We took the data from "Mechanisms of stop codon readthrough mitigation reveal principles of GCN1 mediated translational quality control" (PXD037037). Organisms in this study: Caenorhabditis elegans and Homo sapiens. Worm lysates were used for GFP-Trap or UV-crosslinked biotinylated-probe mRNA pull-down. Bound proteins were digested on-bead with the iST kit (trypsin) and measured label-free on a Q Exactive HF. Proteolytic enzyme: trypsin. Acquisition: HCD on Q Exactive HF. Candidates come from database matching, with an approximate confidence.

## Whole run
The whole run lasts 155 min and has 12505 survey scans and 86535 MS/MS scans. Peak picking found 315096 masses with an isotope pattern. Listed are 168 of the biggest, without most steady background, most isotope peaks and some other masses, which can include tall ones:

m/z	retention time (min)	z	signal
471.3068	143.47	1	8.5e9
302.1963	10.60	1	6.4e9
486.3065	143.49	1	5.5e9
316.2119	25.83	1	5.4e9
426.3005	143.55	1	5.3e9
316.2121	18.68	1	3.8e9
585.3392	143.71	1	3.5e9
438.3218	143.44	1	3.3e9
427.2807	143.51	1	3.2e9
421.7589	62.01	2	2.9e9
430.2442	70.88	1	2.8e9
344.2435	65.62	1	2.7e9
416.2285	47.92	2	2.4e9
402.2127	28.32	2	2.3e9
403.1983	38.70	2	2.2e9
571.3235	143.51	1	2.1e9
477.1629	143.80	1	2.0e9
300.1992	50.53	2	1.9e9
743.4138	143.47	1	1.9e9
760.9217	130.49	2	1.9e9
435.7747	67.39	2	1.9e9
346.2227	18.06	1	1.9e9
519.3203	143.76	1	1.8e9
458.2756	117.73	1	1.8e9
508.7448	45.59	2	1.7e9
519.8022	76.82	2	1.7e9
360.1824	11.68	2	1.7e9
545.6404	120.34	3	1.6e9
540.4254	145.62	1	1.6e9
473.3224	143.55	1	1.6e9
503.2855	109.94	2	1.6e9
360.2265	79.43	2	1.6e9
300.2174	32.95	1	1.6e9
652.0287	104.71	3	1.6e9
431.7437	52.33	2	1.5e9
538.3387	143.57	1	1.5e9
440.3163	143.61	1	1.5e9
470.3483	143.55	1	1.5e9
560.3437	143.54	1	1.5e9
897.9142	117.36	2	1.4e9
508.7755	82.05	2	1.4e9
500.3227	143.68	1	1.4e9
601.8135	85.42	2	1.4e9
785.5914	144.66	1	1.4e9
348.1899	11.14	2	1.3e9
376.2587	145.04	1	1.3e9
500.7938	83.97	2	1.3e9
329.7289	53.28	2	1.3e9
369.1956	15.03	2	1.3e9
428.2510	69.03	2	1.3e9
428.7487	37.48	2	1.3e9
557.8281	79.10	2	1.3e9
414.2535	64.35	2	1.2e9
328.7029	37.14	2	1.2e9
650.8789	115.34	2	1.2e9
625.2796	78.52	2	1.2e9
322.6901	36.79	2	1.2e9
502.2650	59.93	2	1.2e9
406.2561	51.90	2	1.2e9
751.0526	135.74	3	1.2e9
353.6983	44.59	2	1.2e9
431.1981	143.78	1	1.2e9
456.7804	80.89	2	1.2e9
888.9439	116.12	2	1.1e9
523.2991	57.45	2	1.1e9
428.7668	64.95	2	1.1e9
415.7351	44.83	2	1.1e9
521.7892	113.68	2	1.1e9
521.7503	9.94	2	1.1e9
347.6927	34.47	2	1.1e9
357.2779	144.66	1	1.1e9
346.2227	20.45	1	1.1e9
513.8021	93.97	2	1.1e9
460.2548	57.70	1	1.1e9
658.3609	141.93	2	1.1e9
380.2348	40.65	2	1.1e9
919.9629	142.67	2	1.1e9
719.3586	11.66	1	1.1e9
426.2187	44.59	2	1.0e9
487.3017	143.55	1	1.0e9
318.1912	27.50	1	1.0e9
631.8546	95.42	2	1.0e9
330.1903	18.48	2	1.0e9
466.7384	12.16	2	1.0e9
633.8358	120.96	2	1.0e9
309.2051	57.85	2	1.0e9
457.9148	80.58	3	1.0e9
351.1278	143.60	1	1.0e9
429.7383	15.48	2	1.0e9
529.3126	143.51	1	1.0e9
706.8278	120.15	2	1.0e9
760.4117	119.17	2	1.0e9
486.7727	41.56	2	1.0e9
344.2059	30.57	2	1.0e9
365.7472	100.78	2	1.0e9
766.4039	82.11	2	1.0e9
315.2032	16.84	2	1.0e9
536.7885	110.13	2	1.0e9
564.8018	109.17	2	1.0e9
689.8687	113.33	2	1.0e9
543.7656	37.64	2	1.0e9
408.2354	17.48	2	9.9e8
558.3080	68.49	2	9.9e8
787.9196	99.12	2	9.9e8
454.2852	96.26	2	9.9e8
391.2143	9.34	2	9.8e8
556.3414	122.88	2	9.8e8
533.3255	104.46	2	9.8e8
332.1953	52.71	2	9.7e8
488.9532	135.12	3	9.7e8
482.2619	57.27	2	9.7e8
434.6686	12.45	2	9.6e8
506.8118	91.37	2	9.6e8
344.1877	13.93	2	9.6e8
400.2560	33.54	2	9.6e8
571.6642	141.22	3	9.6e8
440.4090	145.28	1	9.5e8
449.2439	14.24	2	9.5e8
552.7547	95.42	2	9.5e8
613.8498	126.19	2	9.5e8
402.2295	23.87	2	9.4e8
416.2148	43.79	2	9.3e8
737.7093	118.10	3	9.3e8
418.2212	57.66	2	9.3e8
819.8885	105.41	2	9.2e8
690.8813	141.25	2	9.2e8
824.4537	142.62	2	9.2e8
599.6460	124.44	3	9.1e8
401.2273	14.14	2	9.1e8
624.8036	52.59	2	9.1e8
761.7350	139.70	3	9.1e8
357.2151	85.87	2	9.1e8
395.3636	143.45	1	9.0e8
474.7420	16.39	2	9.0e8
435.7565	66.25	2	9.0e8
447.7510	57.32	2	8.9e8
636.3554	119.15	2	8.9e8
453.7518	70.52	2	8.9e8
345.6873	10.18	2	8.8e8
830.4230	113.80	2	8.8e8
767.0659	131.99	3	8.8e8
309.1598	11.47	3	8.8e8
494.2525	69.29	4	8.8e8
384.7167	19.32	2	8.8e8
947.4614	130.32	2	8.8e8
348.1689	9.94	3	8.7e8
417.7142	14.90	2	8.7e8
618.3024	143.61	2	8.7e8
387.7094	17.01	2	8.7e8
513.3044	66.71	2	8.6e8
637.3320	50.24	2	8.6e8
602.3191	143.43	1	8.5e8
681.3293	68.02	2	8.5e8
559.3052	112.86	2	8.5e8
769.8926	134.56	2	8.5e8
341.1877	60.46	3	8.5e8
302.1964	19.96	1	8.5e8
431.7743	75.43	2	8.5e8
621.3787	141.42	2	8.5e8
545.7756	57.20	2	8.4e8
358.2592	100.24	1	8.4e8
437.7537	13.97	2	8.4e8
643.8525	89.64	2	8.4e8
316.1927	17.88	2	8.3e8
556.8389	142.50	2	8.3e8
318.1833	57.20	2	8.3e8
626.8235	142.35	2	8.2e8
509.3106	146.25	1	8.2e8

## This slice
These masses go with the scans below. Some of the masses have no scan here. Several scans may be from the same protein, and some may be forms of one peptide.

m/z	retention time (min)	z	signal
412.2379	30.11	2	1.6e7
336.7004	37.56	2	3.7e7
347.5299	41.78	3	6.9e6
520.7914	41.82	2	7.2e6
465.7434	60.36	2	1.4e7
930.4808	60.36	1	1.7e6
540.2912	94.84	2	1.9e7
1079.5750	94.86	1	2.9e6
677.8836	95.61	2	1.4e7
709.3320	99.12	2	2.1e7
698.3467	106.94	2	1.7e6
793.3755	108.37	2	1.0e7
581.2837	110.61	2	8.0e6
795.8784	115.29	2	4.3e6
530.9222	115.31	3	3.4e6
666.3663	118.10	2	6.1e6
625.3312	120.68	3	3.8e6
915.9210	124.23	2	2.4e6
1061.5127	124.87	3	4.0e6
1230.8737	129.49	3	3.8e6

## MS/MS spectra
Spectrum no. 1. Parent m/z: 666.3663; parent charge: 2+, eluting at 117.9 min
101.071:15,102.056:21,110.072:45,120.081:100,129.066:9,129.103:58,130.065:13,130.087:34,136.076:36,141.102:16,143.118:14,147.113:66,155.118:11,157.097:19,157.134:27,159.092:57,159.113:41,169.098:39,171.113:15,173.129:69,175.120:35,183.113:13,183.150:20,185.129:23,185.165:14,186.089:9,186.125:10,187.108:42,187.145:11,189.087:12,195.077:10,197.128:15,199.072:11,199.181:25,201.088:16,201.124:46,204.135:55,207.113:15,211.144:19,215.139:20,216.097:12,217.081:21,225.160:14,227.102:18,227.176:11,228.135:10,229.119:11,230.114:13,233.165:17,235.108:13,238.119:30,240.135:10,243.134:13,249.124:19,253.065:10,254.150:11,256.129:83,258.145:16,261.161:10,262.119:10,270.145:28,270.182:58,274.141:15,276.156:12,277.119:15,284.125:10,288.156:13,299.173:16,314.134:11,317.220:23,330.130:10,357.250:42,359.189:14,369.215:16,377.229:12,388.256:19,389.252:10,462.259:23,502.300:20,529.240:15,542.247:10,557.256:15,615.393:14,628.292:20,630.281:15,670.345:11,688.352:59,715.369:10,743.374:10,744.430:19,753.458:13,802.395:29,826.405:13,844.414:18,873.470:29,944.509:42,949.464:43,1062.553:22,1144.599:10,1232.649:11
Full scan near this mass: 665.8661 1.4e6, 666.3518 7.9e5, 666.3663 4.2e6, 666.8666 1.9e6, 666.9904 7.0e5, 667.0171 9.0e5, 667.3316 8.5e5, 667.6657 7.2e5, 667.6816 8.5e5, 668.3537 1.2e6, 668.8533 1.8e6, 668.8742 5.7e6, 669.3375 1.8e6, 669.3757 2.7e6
Fragment annotation: 147.113 = y1; 276.156 = y2; 462.259 = y4; 688.352 = y6; 802.395 = y7; 949.464 = y8; 1062.553 = y9; 1232.649 = y11; 157.097 = b2; 270.182 = b3; 130.087 = y1-NH3; 258.145 = y2-H2O; 670.345 = y6-H2O; 129.103 = a2; 314.134 = int. PES; 542.247 = int. PESVE; 102.056 = imm(E); 120.081 = imm(F)
Possible sequences:
  VGIIFNPESVEK: 0.99
Source protein: UDP-Glucose Glycoprotein glucosylTransferase (uggt-1, Q9GPA0)

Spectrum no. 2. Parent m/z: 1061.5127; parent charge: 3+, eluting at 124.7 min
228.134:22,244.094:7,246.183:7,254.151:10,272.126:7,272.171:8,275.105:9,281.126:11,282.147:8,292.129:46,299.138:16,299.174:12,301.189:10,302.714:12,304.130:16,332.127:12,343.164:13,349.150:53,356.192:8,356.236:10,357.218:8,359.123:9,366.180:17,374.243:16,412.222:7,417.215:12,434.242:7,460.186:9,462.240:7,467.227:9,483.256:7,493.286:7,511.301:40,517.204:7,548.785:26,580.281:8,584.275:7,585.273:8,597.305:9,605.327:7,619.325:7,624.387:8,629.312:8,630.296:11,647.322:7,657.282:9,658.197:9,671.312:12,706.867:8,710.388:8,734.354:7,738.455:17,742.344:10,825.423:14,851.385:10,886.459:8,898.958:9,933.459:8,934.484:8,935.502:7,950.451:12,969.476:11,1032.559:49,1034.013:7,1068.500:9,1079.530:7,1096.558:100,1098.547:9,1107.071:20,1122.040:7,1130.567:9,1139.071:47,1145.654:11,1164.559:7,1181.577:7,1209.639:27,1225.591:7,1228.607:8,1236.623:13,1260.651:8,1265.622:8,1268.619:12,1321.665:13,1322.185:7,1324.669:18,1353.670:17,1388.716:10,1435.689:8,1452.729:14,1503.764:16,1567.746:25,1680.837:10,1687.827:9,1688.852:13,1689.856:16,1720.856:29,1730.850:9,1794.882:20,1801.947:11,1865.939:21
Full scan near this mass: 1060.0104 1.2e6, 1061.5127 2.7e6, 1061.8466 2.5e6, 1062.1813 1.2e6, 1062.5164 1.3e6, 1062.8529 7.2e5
Fragment annotation: 246.183 = y2; 374.243 = y3; 511.301 = y4; 624.387 = y5; 1096.558 = y9; 548.785 = y9^2+; 1209.639 = y10; 605.327 = y10^2+; 1324.669 = y11; 1452.729 = y12; 1567.746 = y13; 1680.837 = y14; 1794.882 = y15; 1865.939 = y16; 933.459 = y16^2+; 1139.071 = y20^2+; 1268.619 = y23^2+; 1353.670 = y25^2+; 349.150 = b3; 647.322 = b6; 734.354 = b7; 357.218 = y3-NH3; 493.286 = y4-H2O; 1032.559 = y9-CH4SO; 1079.530 = y9-NH3; 1145.654 = y10-CH4SO; 1435.689 = y12-NH3; 1503.764 = y13-CH4SO; 1107.071 = y20-CH4SO^2+; 1130.567 = y20-NH3^2+; 1236.623 = y23-CH4SO^2+; 1321.665 = y25-CH4SO^2+; 332.127 = b3-NH3; 460.186 = b4-NH3; 517.204 = b5-NH3; 629.312 = b6-H2O; 630.296 = b6-NH3; 619.325 = a6; 228.134 = int. NL; 244.094 = int. DQ; 281.126 = int. PNS-H2O; 292.129 = int. QY; 299.138 = int. PNS; 299.174 = int. QGL; 343.164 = int. NLD; 359.123 = int. DQD; 412.222 = int. PNSL; 462.240 = int. YQGL; 483.256 = int. PNSLA; 597.305 = int. PNSLAN
Possible sequences:
  GQYQGLSGDPNSLANLDQDLPNNM[Oxidation]IHQVK: 0.99
Source protein: UDP-Glucose Glycoprotein glucosylTransferase (uggt-1, Q9GPA0)

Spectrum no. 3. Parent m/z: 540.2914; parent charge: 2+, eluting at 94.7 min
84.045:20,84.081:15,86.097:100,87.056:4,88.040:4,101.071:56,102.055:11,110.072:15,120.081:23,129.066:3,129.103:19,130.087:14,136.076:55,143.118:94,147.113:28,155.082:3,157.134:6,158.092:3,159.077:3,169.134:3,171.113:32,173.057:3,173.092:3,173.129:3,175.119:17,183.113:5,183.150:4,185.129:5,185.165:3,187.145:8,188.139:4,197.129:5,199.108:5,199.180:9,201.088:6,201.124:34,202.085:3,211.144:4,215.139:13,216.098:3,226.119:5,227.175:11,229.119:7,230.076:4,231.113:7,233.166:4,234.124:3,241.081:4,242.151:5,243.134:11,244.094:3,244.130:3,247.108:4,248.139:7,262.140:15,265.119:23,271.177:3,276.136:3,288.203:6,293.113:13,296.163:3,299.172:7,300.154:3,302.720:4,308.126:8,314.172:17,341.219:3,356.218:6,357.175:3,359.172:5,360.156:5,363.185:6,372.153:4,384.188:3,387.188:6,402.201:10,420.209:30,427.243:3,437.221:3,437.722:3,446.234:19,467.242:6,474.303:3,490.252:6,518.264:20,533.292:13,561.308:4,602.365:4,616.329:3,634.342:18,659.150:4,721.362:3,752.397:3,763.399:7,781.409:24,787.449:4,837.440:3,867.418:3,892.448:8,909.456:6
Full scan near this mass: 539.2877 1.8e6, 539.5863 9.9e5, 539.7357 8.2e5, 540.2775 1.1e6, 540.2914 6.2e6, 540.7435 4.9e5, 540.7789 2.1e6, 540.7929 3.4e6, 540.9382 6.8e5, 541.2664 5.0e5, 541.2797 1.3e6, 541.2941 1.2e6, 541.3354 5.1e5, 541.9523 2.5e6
Fragment annotation: 147.113 = y1; 262.140 = y2; 363.185 = y3; 420.209 = y4; 533.292 = y5; 634.342 = y6; 781.409 = y7; 171.113 = b2; 299.172 = b3; 129.103 = y1-H2O; 130.087 = y1-NH3; 244.130 = y2-H2O; 402.201 = y4-H2O; 616.329 = y6-H2O; 763.399 = y7-H2O; 892.448 = y8-NH3; 143.118 = a2; 271.177 = a3; 159.077 = int. GT; 187.145 = int. TL-CO; 197.129 = int. TL-H2O; 215.139 = int. TL; 242.151 = int. LQ; 248.139 = int. QF-CO; 276.136 = int. QF; 387.188 = int. LGTD; 84.045 = imm(Q-NH3); 84.081 = imm(K-NH3); 86.097 = imm(L/I); 88.040 = imm(D); 101.071 = imm(Q); 120.081 = imm(F)
Possible sequences:
  GLQFTLGTDK: 0.99
Source protein: UDP-Glucose Glycoprotein glucosylTransferase (uggt-1, Q9GPA0)

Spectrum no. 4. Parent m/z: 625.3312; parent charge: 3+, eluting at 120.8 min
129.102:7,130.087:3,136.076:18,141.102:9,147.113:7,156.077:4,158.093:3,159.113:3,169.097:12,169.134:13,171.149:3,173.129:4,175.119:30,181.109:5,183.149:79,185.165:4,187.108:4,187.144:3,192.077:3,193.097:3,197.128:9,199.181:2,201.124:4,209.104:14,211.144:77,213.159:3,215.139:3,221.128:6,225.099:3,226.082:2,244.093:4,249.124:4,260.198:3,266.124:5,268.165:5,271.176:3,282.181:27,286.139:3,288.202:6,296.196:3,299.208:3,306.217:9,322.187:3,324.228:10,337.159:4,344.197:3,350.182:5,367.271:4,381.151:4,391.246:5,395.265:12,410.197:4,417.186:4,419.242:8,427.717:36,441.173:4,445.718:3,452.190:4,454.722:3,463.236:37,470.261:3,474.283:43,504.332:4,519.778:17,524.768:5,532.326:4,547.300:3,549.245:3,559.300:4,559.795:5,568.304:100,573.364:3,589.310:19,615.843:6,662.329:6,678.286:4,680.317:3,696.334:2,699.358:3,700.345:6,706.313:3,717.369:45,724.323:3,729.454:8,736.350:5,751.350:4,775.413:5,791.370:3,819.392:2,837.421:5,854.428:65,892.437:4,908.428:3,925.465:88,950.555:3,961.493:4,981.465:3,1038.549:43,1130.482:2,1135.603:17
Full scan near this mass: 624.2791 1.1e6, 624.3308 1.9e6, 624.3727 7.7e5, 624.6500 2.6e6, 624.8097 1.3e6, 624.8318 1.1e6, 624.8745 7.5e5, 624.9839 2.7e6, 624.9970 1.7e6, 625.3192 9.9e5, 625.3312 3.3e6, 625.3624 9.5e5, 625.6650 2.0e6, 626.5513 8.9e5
Fragment annotation: 147.113 = y1; 260.198 = y2; 573.364 = y5; 729.454 = y7; 441.173 = b4; 724.323 = b7; 837.421 = b8; 981.465 = b10; 129.102 = y1-H2O; 130.087 = y1-NH3; 706.313 = b7-H2O; 819.392 = b8-H2O; 696.334 = a7; 136.076 = imm(Y)
Possible sequences:
  TDSHPVSLSGYGVELAIK with an M+1 precursor: 0.65
Source protein: UDP-Glucose Glycoprotein glucosylTransferase (uggt-1, Q9GPA0), if the peptide is right

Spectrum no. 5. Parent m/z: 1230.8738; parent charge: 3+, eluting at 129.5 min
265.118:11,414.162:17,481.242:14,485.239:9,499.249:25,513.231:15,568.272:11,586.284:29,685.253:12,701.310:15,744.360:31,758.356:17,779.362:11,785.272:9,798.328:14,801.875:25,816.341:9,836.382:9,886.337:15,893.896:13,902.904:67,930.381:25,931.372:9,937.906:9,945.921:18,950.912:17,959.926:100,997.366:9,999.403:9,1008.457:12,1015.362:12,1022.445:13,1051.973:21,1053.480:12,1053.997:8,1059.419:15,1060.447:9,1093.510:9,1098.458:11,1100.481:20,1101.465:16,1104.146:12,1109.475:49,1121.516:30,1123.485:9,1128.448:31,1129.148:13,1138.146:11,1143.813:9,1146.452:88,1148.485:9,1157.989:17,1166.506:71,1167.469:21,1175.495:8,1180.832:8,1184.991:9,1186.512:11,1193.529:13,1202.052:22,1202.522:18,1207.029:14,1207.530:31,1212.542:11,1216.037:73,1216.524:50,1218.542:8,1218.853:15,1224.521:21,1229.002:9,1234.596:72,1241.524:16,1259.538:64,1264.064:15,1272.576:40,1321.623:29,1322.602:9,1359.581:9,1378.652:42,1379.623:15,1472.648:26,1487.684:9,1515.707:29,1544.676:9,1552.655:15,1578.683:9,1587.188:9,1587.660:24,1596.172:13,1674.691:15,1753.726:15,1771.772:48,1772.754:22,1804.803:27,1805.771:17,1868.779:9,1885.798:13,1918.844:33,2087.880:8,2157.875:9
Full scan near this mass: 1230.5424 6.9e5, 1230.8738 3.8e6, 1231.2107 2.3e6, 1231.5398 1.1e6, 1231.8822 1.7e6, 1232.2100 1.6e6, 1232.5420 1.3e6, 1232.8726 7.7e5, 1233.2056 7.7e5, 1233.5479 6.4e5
Fragment annotation: 499.249 = y4; 586.284 = y5; 701.310 = y6; 816.341 = y7; 930.381 = y8; 1059.419 = y9; 1146.452 = y10; 1259.538 = y11; 1472.648 = y13; 1587.660 = y14; 1674.691 = y15; 1771.772 = y16; 1885.798 = y17; 2087.880 = y19; 1184.991 = y22^2+; 265.118 = b2; 1022.445 = b8; 1121.516 = b9; 1234.596 = b10; 1321.623 = b11; 1378.652 = b12; 1515.707 = b13; 758.356 = b13^2+; 801.875 = b14^2+; 1804.803 = b16; 902.904 = b16^2+; 1918.844 = b17; 959.926 = b17^2+; 1008.457 = b18^2+; 1051.973 = b19^2+; 1109.475 = b20^2+; 1166.506 = b21^2+; 1216.037 = b22^2+; 1272.576 = b23^2+; 1552.655 = b28^2+; 1596.172 = b29^2+; 481.242 = y4-H2O; 568.272 = y5-H2O; 798.328 = y7-H2O; 1128.448 = y10-H2O; 1241.524 = y11-H2O; 1753.726 = y16-H2O; 1868.779 = y17-NH3; 2157.875 = y20-NH3; 836.382 = b15-H2O^2+; 893.896 = b16-H2O^2+; 950.912 = b17-H2O^2+; 1100.481 = b20-H2O^2+; 1157.989 = b21-NH3^2+; 1207.029 = b22-H2O^2+; 1207.530 = b22-NH3^2+; 1264.064 = b23-NH3^2+; 1587.188 = b29-H2O^2+; 1093.510 = a9; 1224.521 = parent-H2O^3+; 414.162 = int. SDNP; 513.231 = int. PSDNV
Possible sequences:
  TYDDEIREVISGHSSDNPSDNVISENDDSHTEL with an M+1 precursor: 0.99
Source protein: UDP-Glucose Glycoprotein glucosylTransferase (uggt-1, Q9GPA0)

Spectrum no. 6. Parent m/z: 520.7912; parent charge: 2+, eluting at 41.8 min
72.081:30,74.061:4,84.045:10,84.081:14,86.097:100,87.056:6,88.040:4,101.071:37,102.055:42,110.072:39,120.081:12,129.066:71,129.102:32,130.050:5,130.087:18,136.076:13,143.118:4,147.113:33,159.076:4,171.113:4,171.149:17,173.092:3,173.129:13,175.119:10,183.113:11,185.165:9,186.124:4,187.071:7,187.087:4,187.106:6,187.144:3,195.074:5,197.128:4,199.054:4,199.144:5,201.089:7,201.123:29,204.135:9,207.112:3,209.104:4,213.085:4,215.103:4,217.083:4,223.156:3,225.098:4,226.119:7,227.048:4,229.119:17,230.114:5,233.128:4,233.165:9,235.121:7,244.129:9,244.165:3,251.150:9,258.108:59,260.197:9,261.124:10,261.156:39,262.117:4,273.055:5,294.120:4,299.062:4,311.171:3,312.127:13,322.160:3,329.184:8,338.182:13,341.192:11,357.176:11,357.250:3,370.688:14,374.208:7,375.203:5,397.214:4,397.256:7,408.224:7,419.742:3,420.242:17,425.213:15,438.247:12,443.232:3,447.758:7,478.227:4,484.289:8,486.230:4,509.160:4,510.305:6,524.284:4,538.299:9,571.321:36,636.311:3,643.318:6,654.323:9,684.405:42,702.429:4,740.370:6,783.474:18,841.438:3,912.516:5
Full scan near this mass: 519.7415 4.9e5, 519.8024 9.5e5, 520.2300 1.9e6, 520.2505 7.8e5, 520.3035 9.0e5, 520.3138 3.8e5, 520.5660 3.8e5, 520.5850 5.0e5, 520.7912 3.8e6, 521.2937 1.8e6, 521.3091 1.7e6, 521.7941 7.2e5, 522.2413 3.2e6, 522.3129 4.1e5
Fragment annotation: 147.113 = y1; 260.197 = y2; 397.256 = y3; 484.289 = y4; 571.321 = y5; 684.405 = y6; 783.474 = y7; 912.516 = y8; 129.066 = b2; 258.108 = b3; 357.176 = b4; 129.102 = y1-H2O; 130.087 = y1-NH3; 447.758 = y8-H2O^2+; 101.071 = a2; 230.114 = a3; 329.184 = a4; 173.092 = int. AE-CO; 173.129 = int. IS-CO; 183.113 = int. IS-H2O; 201.089 = int. AE; 201.123 = int. IS; 223.156 = int. HL-CO; 225.098 = int. SH; 229.119 = int. EV; 251.150 = int. HL; 338.182 = int. SHL; 425.213 = int. ISSH; 72.081 = imm(V); 84.045 = imm(E-H2O); 84.081 = imm(K-NH3); 86.097 = imm(L/I); 102.055 = imm(E); 110.072 = imm(H)
Possible sequences:
  GAEVISSHLK: 0.99
Source protein: UDP-Glucose Glycoprotein glucosylTransferase (uggt-1, Q9GPA0)

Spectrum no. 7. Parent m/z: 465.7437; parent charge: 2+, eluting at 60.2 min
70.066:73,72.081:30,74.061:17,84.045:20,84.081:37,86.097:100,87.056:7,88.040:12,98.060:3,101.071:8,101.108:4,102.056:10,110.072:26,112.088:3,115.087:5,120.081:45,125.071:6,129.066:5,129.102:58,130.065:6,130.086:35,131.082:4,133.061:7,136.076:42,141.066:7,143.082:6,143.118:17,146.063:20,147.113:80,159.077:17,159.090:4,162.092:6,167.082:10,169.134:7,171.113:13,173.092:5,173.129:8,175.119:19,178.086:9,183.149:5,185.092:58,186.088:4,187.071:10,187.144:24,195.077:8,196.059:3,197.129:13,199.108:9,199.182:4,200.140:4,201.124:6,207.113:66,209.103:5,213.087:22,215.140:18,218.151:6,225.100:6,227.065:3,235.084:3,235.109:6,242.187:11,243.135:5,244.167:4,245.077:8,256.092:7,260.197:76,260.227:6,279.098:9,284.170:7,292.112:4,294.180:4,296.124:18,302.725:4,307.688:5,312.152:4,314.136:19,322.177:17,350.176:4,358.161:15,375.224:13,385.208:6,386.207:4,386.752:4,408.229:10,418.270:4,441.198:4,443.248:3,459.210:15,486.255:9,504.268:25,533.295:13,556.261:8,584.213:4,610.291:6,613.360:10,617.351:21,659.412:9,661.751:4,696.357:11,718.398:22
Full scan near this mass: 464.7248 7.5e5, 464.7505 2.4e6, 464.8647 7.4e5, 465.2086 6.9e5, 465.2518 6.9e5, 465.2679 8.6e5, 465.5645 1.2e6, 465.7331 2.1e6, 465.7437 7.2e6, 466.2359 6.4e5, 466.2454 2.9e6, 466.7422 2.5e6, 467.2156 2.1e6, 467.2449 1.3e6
Fragment annotation: 147.113 = y1; 260.197 = y2; 375.224 = y3; 504.268 = y4; 617.351 = y5; 718.398 = y6; 408.229 = y7^2+; 213.087 = b2; 314.136 = b3; 556.261 = b5; 129.102 = y1-H2O; 130.086 = y1-NH3; 242.187 = y2-H2O; 486.255 = y4-H2O; 195.077 = b2-H2O; 296.124 = b3-H2O; 88.040 = a1; 185.092 = a2; 171.113 = int. PT-CO; 187.144 = int. TI-CO; 197.129 = int. TI-H2O; 199.108 = int. PT; 215.140 = int. TI; 227.065 = int. ED-H2O; 243.135 = int. IE; 245.077 = int. ED; 358.161 = int. IED; 459.210 = int. TIED; 70.066 = imm(P); 74.061 = imm(T); 84.045 = imm(E-H2O); 84.081 = imm(K-NH3); 86.097 = imm(L/I); 101.108 = imm(K); 102.056 = imm(E)
Possible sequences:
  DPTIEDIK: 0.99
Source protein: UDP-Glucose Glycoprotein glucosylTransferase (uggt-1, Q9GPA0)

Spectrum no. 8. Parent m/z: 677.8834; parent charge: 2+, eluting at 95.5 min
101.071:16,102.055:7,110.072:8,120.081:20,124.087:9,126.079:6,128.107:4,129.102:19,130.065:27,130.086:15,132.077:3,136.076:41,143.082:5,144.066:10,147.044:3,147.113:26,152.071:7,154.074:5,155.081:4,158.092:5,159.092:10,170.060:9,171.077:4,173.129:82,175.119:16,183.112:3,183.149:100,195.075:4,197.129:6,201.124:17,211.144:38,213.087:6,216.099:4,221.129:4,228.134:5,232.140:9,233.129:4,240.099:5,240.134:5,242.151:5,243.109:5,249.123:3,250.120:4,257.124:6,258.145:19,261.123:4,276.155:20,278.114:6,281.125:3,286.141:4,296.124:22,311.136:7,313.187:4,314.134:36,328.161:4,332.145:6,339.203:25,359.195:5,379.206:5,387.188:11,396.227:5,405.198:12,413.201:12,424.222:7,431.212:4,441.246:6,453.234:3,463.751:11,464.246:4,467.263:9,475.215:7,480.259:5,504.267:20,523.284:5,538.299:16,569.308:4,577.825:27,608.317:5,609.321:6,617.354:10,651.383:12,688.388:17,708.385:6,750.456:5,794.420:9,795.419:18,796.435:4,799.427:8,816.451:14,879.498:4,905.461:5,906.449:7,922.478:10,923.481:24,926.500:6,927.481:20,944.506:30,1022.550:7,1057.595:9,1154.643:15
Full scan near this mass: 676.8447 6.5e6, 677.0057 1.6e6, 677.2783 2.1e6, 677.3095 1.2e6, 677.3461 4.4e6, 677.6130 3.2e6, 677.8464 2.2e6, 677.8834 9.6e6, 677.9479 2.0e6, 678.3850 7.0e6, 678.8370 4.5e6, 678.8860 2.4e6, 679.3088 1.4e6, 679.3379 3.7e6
Fragment annotation: 147.113 = y1; 276.155 = y2; 405.198 = y3; 504.267 = y4; 617.354 = y5; 688.388 = y6; 816.451 = y7; 944.506 = y8; 1057.595 = y9; 1154.643 = y10; 577.825 = y10^2+; 201.124 = b2; 129.102 = y1-H2O; 130.086 = y1-NH3; 258.145 = y2-H2O; 387.188 = y3-H2O; 799.427 = y7-NH3; 926.500 = y8-H2O; 927.481 = y8-NH3; 463.751 = y8-H2O^2+; 464.246 = y8-NH3^2+; 569.308 = y10-NH3^2+; 183.112 = b2-H2O; 173.129 = a2; 313.187 = int. QAI; 328.161 = int. QQA; 339.203 = int. PIQ; 441.246 = int. IQQA; 467.263 = int. PIQQ; 538.299 = int. PIQQA; 651.383 = int. PIQQAI; 101.071 = imm(Q); 102.055 = imm(E)
Possible sequences:
  SIPIQQAIVEEK: 0.99
Source protein: Heat shock protein hsp-16.2 (hsp-16.2, P06582)

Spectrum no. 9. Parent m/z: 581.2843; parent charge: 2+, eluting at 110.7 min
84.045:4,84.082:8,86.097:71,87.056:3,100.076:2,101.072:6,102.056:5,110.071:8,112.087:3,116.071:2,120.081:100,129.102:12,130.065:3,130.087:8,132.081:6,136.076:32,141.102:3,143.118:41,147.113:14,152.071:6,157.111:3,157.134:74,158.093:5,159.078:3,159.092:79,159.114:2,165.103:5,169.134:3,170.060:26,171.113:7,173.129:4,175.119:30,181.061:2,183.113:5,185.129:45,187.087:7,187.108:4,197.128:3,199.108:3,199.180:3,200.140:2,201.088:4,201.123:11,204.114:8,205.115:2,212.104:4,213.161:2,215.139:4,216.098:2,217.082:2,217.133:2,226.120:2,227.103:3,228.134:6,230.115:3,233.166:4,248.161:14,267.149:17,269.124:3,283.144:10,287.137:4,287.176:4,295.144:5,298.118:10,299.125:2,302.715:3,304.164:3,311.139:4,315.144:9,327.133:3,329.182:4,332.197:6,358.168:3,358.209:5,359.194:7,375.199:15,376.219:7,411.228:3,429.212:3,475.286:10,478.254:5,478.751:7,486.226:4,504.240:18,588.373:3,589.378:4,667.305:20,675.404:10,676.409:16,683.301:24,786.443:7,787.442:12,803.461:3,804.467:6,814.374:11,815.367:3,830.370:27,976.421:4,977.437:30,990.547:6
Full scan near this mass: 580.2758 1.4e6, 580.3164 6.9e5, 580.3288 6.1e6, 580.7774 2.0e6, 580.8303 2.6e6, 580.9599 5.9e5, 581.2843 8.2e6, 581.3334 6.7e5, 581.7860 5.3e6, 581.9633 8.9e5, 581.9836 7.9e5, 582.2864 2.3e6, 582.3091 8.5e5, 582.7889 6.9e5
Fragment annotation: no assignments
Possible sequences: unidentified
Seems to contain ions of: GIWQSIVQTK [z=2] - 147.113 = y1; 171.113 = b2; 248.161 = y2; 376.219 = y3; 475.286 = y4; 588.373 = y5; 675.404 = y6; 803.461 = y7

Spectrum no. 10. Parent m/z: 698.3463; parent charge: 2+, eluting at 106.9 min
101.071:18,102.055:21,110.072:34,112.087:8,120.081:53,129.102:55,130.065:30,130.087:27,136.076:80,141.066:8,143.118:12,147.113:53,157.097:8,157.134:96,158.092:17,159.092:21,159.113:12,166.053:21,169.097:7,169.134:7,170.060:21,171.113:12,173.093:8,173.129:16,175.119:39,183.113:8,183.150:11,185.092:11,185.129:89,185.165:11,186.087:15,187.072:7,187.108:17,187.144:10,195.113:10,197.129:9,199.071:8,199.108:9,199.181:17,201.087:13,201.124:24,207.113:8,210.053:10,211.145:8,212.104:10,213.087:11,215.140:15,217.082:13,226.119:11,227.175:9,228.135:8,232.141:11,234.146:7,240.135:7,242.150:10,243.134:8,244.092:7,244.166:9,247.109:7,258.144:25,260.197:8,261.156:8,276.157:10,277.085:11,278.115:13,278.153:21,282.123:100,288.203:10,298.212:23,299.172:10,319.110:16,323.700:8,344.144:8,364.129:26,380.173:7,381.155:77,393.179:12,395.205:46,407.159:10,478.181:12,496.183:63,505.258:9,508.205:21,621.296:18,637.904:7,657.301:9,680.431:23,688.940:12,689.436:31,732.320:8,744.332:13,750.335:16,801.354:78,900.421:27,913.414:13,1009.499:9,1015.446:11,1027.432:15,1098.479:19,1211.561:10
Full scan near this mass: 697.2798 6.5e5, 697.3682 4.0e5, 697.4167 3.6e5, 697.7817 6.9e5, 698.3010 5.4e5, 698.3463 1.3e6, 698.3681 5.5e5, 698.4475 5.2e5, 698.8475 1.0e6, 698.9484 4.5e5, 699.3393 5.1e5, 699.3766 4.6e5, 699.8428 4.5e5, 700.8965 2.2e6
Fragment annotation: 147.113 = y1; 278.153 = y2; 393.179 = y3; 508.205 = y4; 621.296 = y5; 750.335 = y6; 1027.432 = y8; 1098.479 = y9; 1211.561 = y10; 185.129 = b2; 298.212 = b3; 129.102 = y1-H2O; 130.087 = y1-NH3; 732.320 = y6-H2O; 157.134 = a2; 299.172 = int. LAN; 344.144 = int. IDD; 407.159 = int. NYE; 102.055 = imm(E); 136.076 = imm(Y)
Possible sequences:
  AILANYEIDDMK: 0.99
Source protein: Uncharacterized monothiol glutaredoxin F10D7.3 (F10D7.3, Q19297)

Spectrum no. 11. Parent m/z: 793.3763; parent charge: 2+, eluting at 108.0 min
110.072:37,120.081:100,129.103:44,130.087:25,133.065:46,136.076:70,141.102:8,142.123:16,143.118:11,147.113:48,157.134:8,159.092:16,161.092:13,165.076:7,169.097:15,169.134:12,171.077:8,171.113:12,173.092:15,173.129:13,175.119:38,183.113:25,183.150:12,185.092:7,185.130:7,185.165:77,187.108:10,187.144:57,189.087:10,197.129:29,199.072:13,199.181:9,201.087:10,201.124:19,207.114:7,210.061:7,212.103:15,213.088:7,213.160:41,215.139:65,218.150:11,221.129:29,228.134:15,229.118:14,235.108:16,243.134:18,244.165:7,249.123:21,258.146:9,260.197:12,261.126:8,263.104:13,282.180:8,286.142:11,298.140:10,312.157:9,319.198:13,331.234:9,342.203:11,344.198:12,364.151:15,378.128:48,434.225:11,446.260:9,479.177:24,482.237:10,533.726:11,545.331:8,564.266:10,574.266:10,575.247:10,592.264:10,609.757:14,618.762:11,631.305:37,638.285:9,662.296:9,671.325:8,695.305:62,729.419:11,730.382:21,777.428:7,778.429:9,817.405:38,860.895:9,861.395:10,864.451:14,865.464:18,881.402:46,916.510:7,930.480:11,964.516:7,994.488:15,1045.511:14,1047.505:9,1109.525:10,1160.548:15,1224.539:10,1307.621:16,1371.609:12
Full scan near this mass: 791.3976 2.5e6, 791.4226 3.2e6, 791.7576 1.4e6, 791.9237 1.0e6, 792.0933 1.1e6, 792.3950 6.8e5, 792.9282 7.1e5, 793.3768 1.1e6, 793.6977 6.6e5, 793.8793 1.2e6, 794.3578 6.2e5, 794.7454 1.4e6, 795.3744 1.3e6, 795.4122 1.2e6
Fragment annotation: 147.113 = y1; 218.150 = y2; 319.198 = y3; 434.225 = y4; 638.285 = y6; 695.305 = y7; 881.402 = y9; 994.488 = y10; 1109.525 = y11; 1224.539 = y12; 1371.609 = y13; 215.139 = b2; 592.264 = b5; 129.103 = y1-H2O; 130.087 = y1-NH3; 201.124 = y2-NH3; 631.305 = y7-CH4SO; 817.405 = y9-CH4SO; 1045.511 = y11-CH4SO; 1160.548 = y12-CH4SO; 1307.621 = y13-CH4SO; 197.129 = b2-H2O; 344.198 = b3-H2O; 187.144 = a2; 564.266 = a5; 364.151 = int. TFD; 378.128 = int. FDD; 479.177 = int. TFDD; 120.081 = imm(F)
Possible sequences:
  ITFDDLSVGGM[Oxidation]DTAK: 0.99
Source protein: UDP-Glucose Glycoprotein glucosylTransferase (uggt-1, Q9GPA0)

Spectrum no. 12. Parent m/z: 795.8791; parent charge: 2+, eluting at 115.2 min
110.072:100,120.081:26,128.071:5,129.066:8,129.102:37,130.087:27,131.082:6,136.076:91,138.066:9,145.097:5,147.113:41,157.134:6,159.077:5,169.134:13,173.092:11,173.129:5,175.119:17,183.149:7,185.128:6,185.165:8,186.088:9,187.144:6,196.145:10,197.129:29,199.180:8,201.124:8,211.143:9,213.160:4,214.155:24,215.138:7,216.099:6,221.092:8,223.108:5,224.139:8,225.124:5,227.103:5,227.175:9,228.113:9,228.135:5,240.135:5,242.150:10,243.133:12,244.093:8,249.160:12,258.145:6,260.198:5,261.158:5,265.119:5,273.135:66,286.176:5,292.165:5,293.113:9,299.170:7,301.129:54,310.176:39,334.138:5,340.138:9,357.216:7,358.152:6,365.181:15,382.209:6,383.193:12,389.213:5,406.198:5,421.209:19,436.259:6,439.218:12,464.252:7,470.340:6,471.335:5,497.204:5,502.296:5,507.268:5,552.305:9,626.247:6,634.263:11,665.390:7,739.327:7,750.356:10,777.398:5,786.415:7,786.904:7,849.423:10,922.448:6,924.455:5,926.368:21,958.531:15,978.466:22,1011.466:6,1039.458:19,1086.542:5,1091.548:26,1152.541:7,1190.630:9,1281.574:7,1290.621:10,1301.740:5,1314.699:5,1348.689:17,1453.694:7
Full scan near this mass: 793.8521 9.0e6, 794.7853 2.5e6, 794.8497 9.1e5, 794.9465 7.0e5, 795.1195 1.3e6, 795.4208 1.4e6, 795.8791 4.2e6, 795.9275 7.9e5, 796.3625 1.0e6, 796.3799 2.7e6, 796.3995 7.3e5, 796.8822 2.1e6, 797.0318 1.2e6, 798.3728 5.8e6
Fragment annotation: 147.113 = y1; 310.176 = y2; 439.218 = y3; 552.305 = y4; 665.390 = y5; 1086.542 = y8; 1290.621 = y10; 1453.694 = y11; 301.129 = b2; 358.152 = b3; 634.263 = b5; 926.368 = b7; 1039.458 = b8; 1152.541 = b9; 1281.574 = b10; 129.102 = y1-H2O; 130.087 = y1-NH3; 292.165 = y2-H2O; 421.209 = y3-H2O; 777.398 = y6-NH3; 340.138 = b3-H2O; 273.135 = a2; 199.180 = int. LI-CO; 215.138 = int. EL-CO; 221.092 = int. YG; 225.124 = int. EL-H2O; 227.175 = int. LI; 243.133 = int. EL; 265.119 = int. EY-CO; 293.113 = int. EY; 334.138 = int. GFE; 406.198 = int. YEL; 497.204 = int. YGFE; 110.072 = imm(H); 120.081 = imm(F); 136.076 = imm(Y)
Possible sequences:
  HYGFEYELIEYK: 0.99
Source protein: UDP-Glucose Glycoprotein glucosylTransferase (uggt-1, Q9GPA0)

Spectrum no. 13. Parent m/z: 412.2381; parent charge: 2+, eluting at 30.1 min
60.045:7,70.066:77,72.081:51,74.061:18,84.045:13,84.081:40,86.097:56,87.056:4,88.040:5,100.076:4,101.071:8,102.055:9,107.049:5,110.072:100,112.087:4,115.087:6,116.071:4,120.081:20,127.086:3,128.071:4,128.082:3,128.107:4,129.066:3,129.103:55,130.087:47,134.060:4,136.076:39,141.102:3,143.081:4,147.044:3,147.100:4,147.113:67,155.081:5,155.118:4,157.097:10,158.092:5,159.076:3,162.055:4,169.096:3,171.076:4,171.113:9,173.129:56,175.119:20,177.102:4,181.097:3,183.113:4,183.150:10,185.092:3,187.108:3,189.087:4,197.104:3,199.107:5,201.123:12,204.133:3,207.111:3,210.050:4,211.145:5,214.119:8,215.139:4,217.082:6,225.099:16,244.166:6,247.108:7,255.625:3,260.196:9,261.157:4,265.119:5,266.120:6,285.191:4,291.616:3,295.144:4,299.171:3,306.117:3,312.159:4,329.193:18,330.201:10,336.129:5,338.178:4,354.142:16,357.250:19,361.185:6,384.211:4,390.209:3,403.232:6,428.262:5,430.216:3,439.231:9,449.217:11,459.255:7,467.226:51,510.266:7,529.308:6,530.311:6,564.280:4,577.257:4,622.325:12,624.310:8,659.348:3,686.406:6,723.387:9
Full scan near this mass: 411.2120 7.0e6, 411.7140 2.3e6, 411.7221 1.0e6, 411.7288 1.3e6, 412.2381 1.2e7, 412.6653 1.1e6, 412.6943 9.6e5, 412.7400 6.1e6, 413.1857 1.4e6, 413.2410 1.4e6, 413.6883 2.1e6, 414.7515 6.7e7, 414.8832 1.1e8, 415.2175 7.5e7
Fragment annotation: 147.113 = y1; 260.196 = y2; 357.250 = y3; 686.406 = y6; 225.099 = b2; 354.142 = b3; 467.226 = b4; 564.280 = b5; 129.103 = y1-H2O; 130.087 = y1-NH3; 336.129 = b3-H2O; 449.217 = b4-H2O; 659.348 = b6-H2O; 197.104 = a2; 439.231 = a4; 403.232 = parent-H2O^2+; 183.150 = int. LP-CO; 189.087 = int. SE-CO; 211.145 = int. LP; 217.082 = int. SE; 60.045 = imm(S); 70.066 = imm(P); 84.045 = imm(E-H2O); 84.081 = imm(K-NH3); 86.097 = imm(L/I); 102.055 = imm(E); 110.072 = imm(H)
Possible sequences:
  HSELPLK: 0.99
Source protein: UDP-Glucose Glycoprotein glucosylTransferase (uggt-1, Q9GPA0)

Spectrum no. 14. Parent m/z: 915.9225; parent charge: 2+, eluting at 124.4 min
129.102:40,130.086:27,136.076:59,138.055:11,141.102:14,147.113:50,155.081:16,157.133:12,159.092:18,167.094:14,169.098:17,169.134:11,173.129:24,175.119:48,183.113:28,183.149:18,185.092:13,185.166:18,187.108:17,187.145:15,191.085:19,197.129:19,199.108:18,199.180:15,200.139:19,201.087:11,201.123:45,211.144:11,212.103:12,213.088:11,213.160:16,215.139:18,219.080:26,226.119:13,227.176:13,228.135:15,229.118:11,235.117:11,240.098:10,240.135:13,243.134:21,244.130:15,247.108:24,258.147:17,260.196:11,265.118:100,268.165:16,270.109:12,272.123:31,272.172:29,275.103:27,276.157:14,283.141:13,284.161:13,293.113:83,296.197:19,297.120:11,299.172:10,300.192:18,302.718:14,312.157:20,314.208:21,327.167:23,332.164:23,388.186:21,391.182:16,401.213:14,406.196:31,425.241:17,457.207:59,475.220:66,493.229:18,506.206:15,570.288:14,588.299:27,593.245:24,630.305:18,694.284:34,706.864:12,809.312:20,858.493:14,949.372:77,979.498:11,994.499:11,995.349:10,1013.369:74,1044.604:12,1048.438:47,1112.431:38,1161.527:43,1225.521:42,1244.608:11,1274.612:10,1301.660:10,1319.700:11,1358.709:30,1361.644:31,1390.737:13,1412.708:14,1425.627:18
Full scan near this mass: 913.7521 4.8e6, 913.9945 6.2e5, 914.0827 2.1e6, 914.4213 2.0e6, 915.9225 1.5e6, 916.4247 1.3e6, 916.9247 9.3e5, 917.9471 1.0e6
Fragment annotation: 147.113 = y1; 276.157 = y2; 391.182 = y3; 506.206 = y4; 593.245 = y5; 694.284 = y6; 809.312 = y7; 1013.369 = y9; 1112.431 = y10; 1225.521 = y11; 1425.627 = y13; 293.113 = b2; 406.196 = b3; 493.229 = b4; 129.102 = y1-H2O; 130.086 = y1-NH3; 258.147 = y2-H2O; 949.372 = y9-CH4SO; 995.349 = y9-H2O; 1048.438 = y10-CH4SO; 1161.527 = y11-CH4SO; 1274.612 = y12-CH4SO; 1361.644 = y13-CH4SO; 275.103 = b2-H2O; 388.186 = b3-H2O; 475.220 = b4-H2O; 588.299 = b5-H2O; 265.118 = a2; 296.197 = int. LSI-H2O; 314.208 = int. LSI; 136.076 = imm(Y)
Possible sequences:
  EYLSILVGM[Oxidation]DTSDDEK: 0.99
Source protein: UDP-Glucose Glycoprotein glucosylTransferase (uggt-1, Q9GPA0)

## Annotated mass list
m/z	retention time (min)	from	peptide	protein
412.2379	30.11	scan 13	HSELPLK	uggt-1
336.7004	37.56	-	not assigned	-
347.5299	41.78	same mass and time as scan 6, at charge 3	GAEVISSHLK	uggt-1
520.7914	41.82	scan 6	GAEVISSHLK	uggt-1
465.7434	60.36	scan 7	DPTIEDIK	uggt-1
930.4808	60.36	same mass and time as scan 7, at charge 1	DPTIEDIK	uggt-1
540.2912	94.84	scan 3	GLQFTLGTDK	uggt-1
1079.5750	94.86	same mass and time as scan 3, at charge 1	GLQFTLGTDK	uggt-1
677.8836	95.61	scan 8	SIPIQQAIVEEK	hsp-16.2
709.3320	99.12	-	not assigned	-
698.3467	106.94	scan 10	AILANYEIDDMK	F10D7.3
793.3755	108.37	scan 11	ITFDDLSVGGM[Oxidation]DTAK	uggt-1
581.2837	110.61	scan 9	not assigned	-
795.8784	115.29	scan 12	HYGFEYELIEYK	uggt-1
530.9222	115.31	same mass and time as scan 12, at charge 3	HYGFEYELIEYK	uggt-1
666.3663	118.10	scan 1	VGIIFNPESVEK	uggt-1
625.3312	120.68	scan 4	TDSHPVSLSGYGVELAIK with an M+1 precursor (uncertain)	uggt-1, if the peptide is right
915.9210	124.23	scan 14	EYLSILVGM[Oxidation]DTSDDEK	uggt-1
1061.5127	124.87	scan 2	GQYQGLSGDPNSLANLDQDLPNNM[Oxidation]IHQVK	uggt-1
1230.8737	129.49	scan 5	TYDDEIREVISGHSSDNPSDNVISENDDSHTEL with an M+1 precursor	uggt-1

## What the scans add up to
- Scans 1, 2, 3, 5, 6, 7, 11, 12, 13 and 14: 10 peptides of UDP-Glucose Glycoprotein glucosylTransferase (uggt-1, Q9GPA0). These scans cover residues 393-408, 544-551, 746-757, 801-815, 880-889, 986-992, 1086-1095, 1255-1266, 1382-1410 and 1461-1493 of its 1493 residues. Scan 4 may belong here too.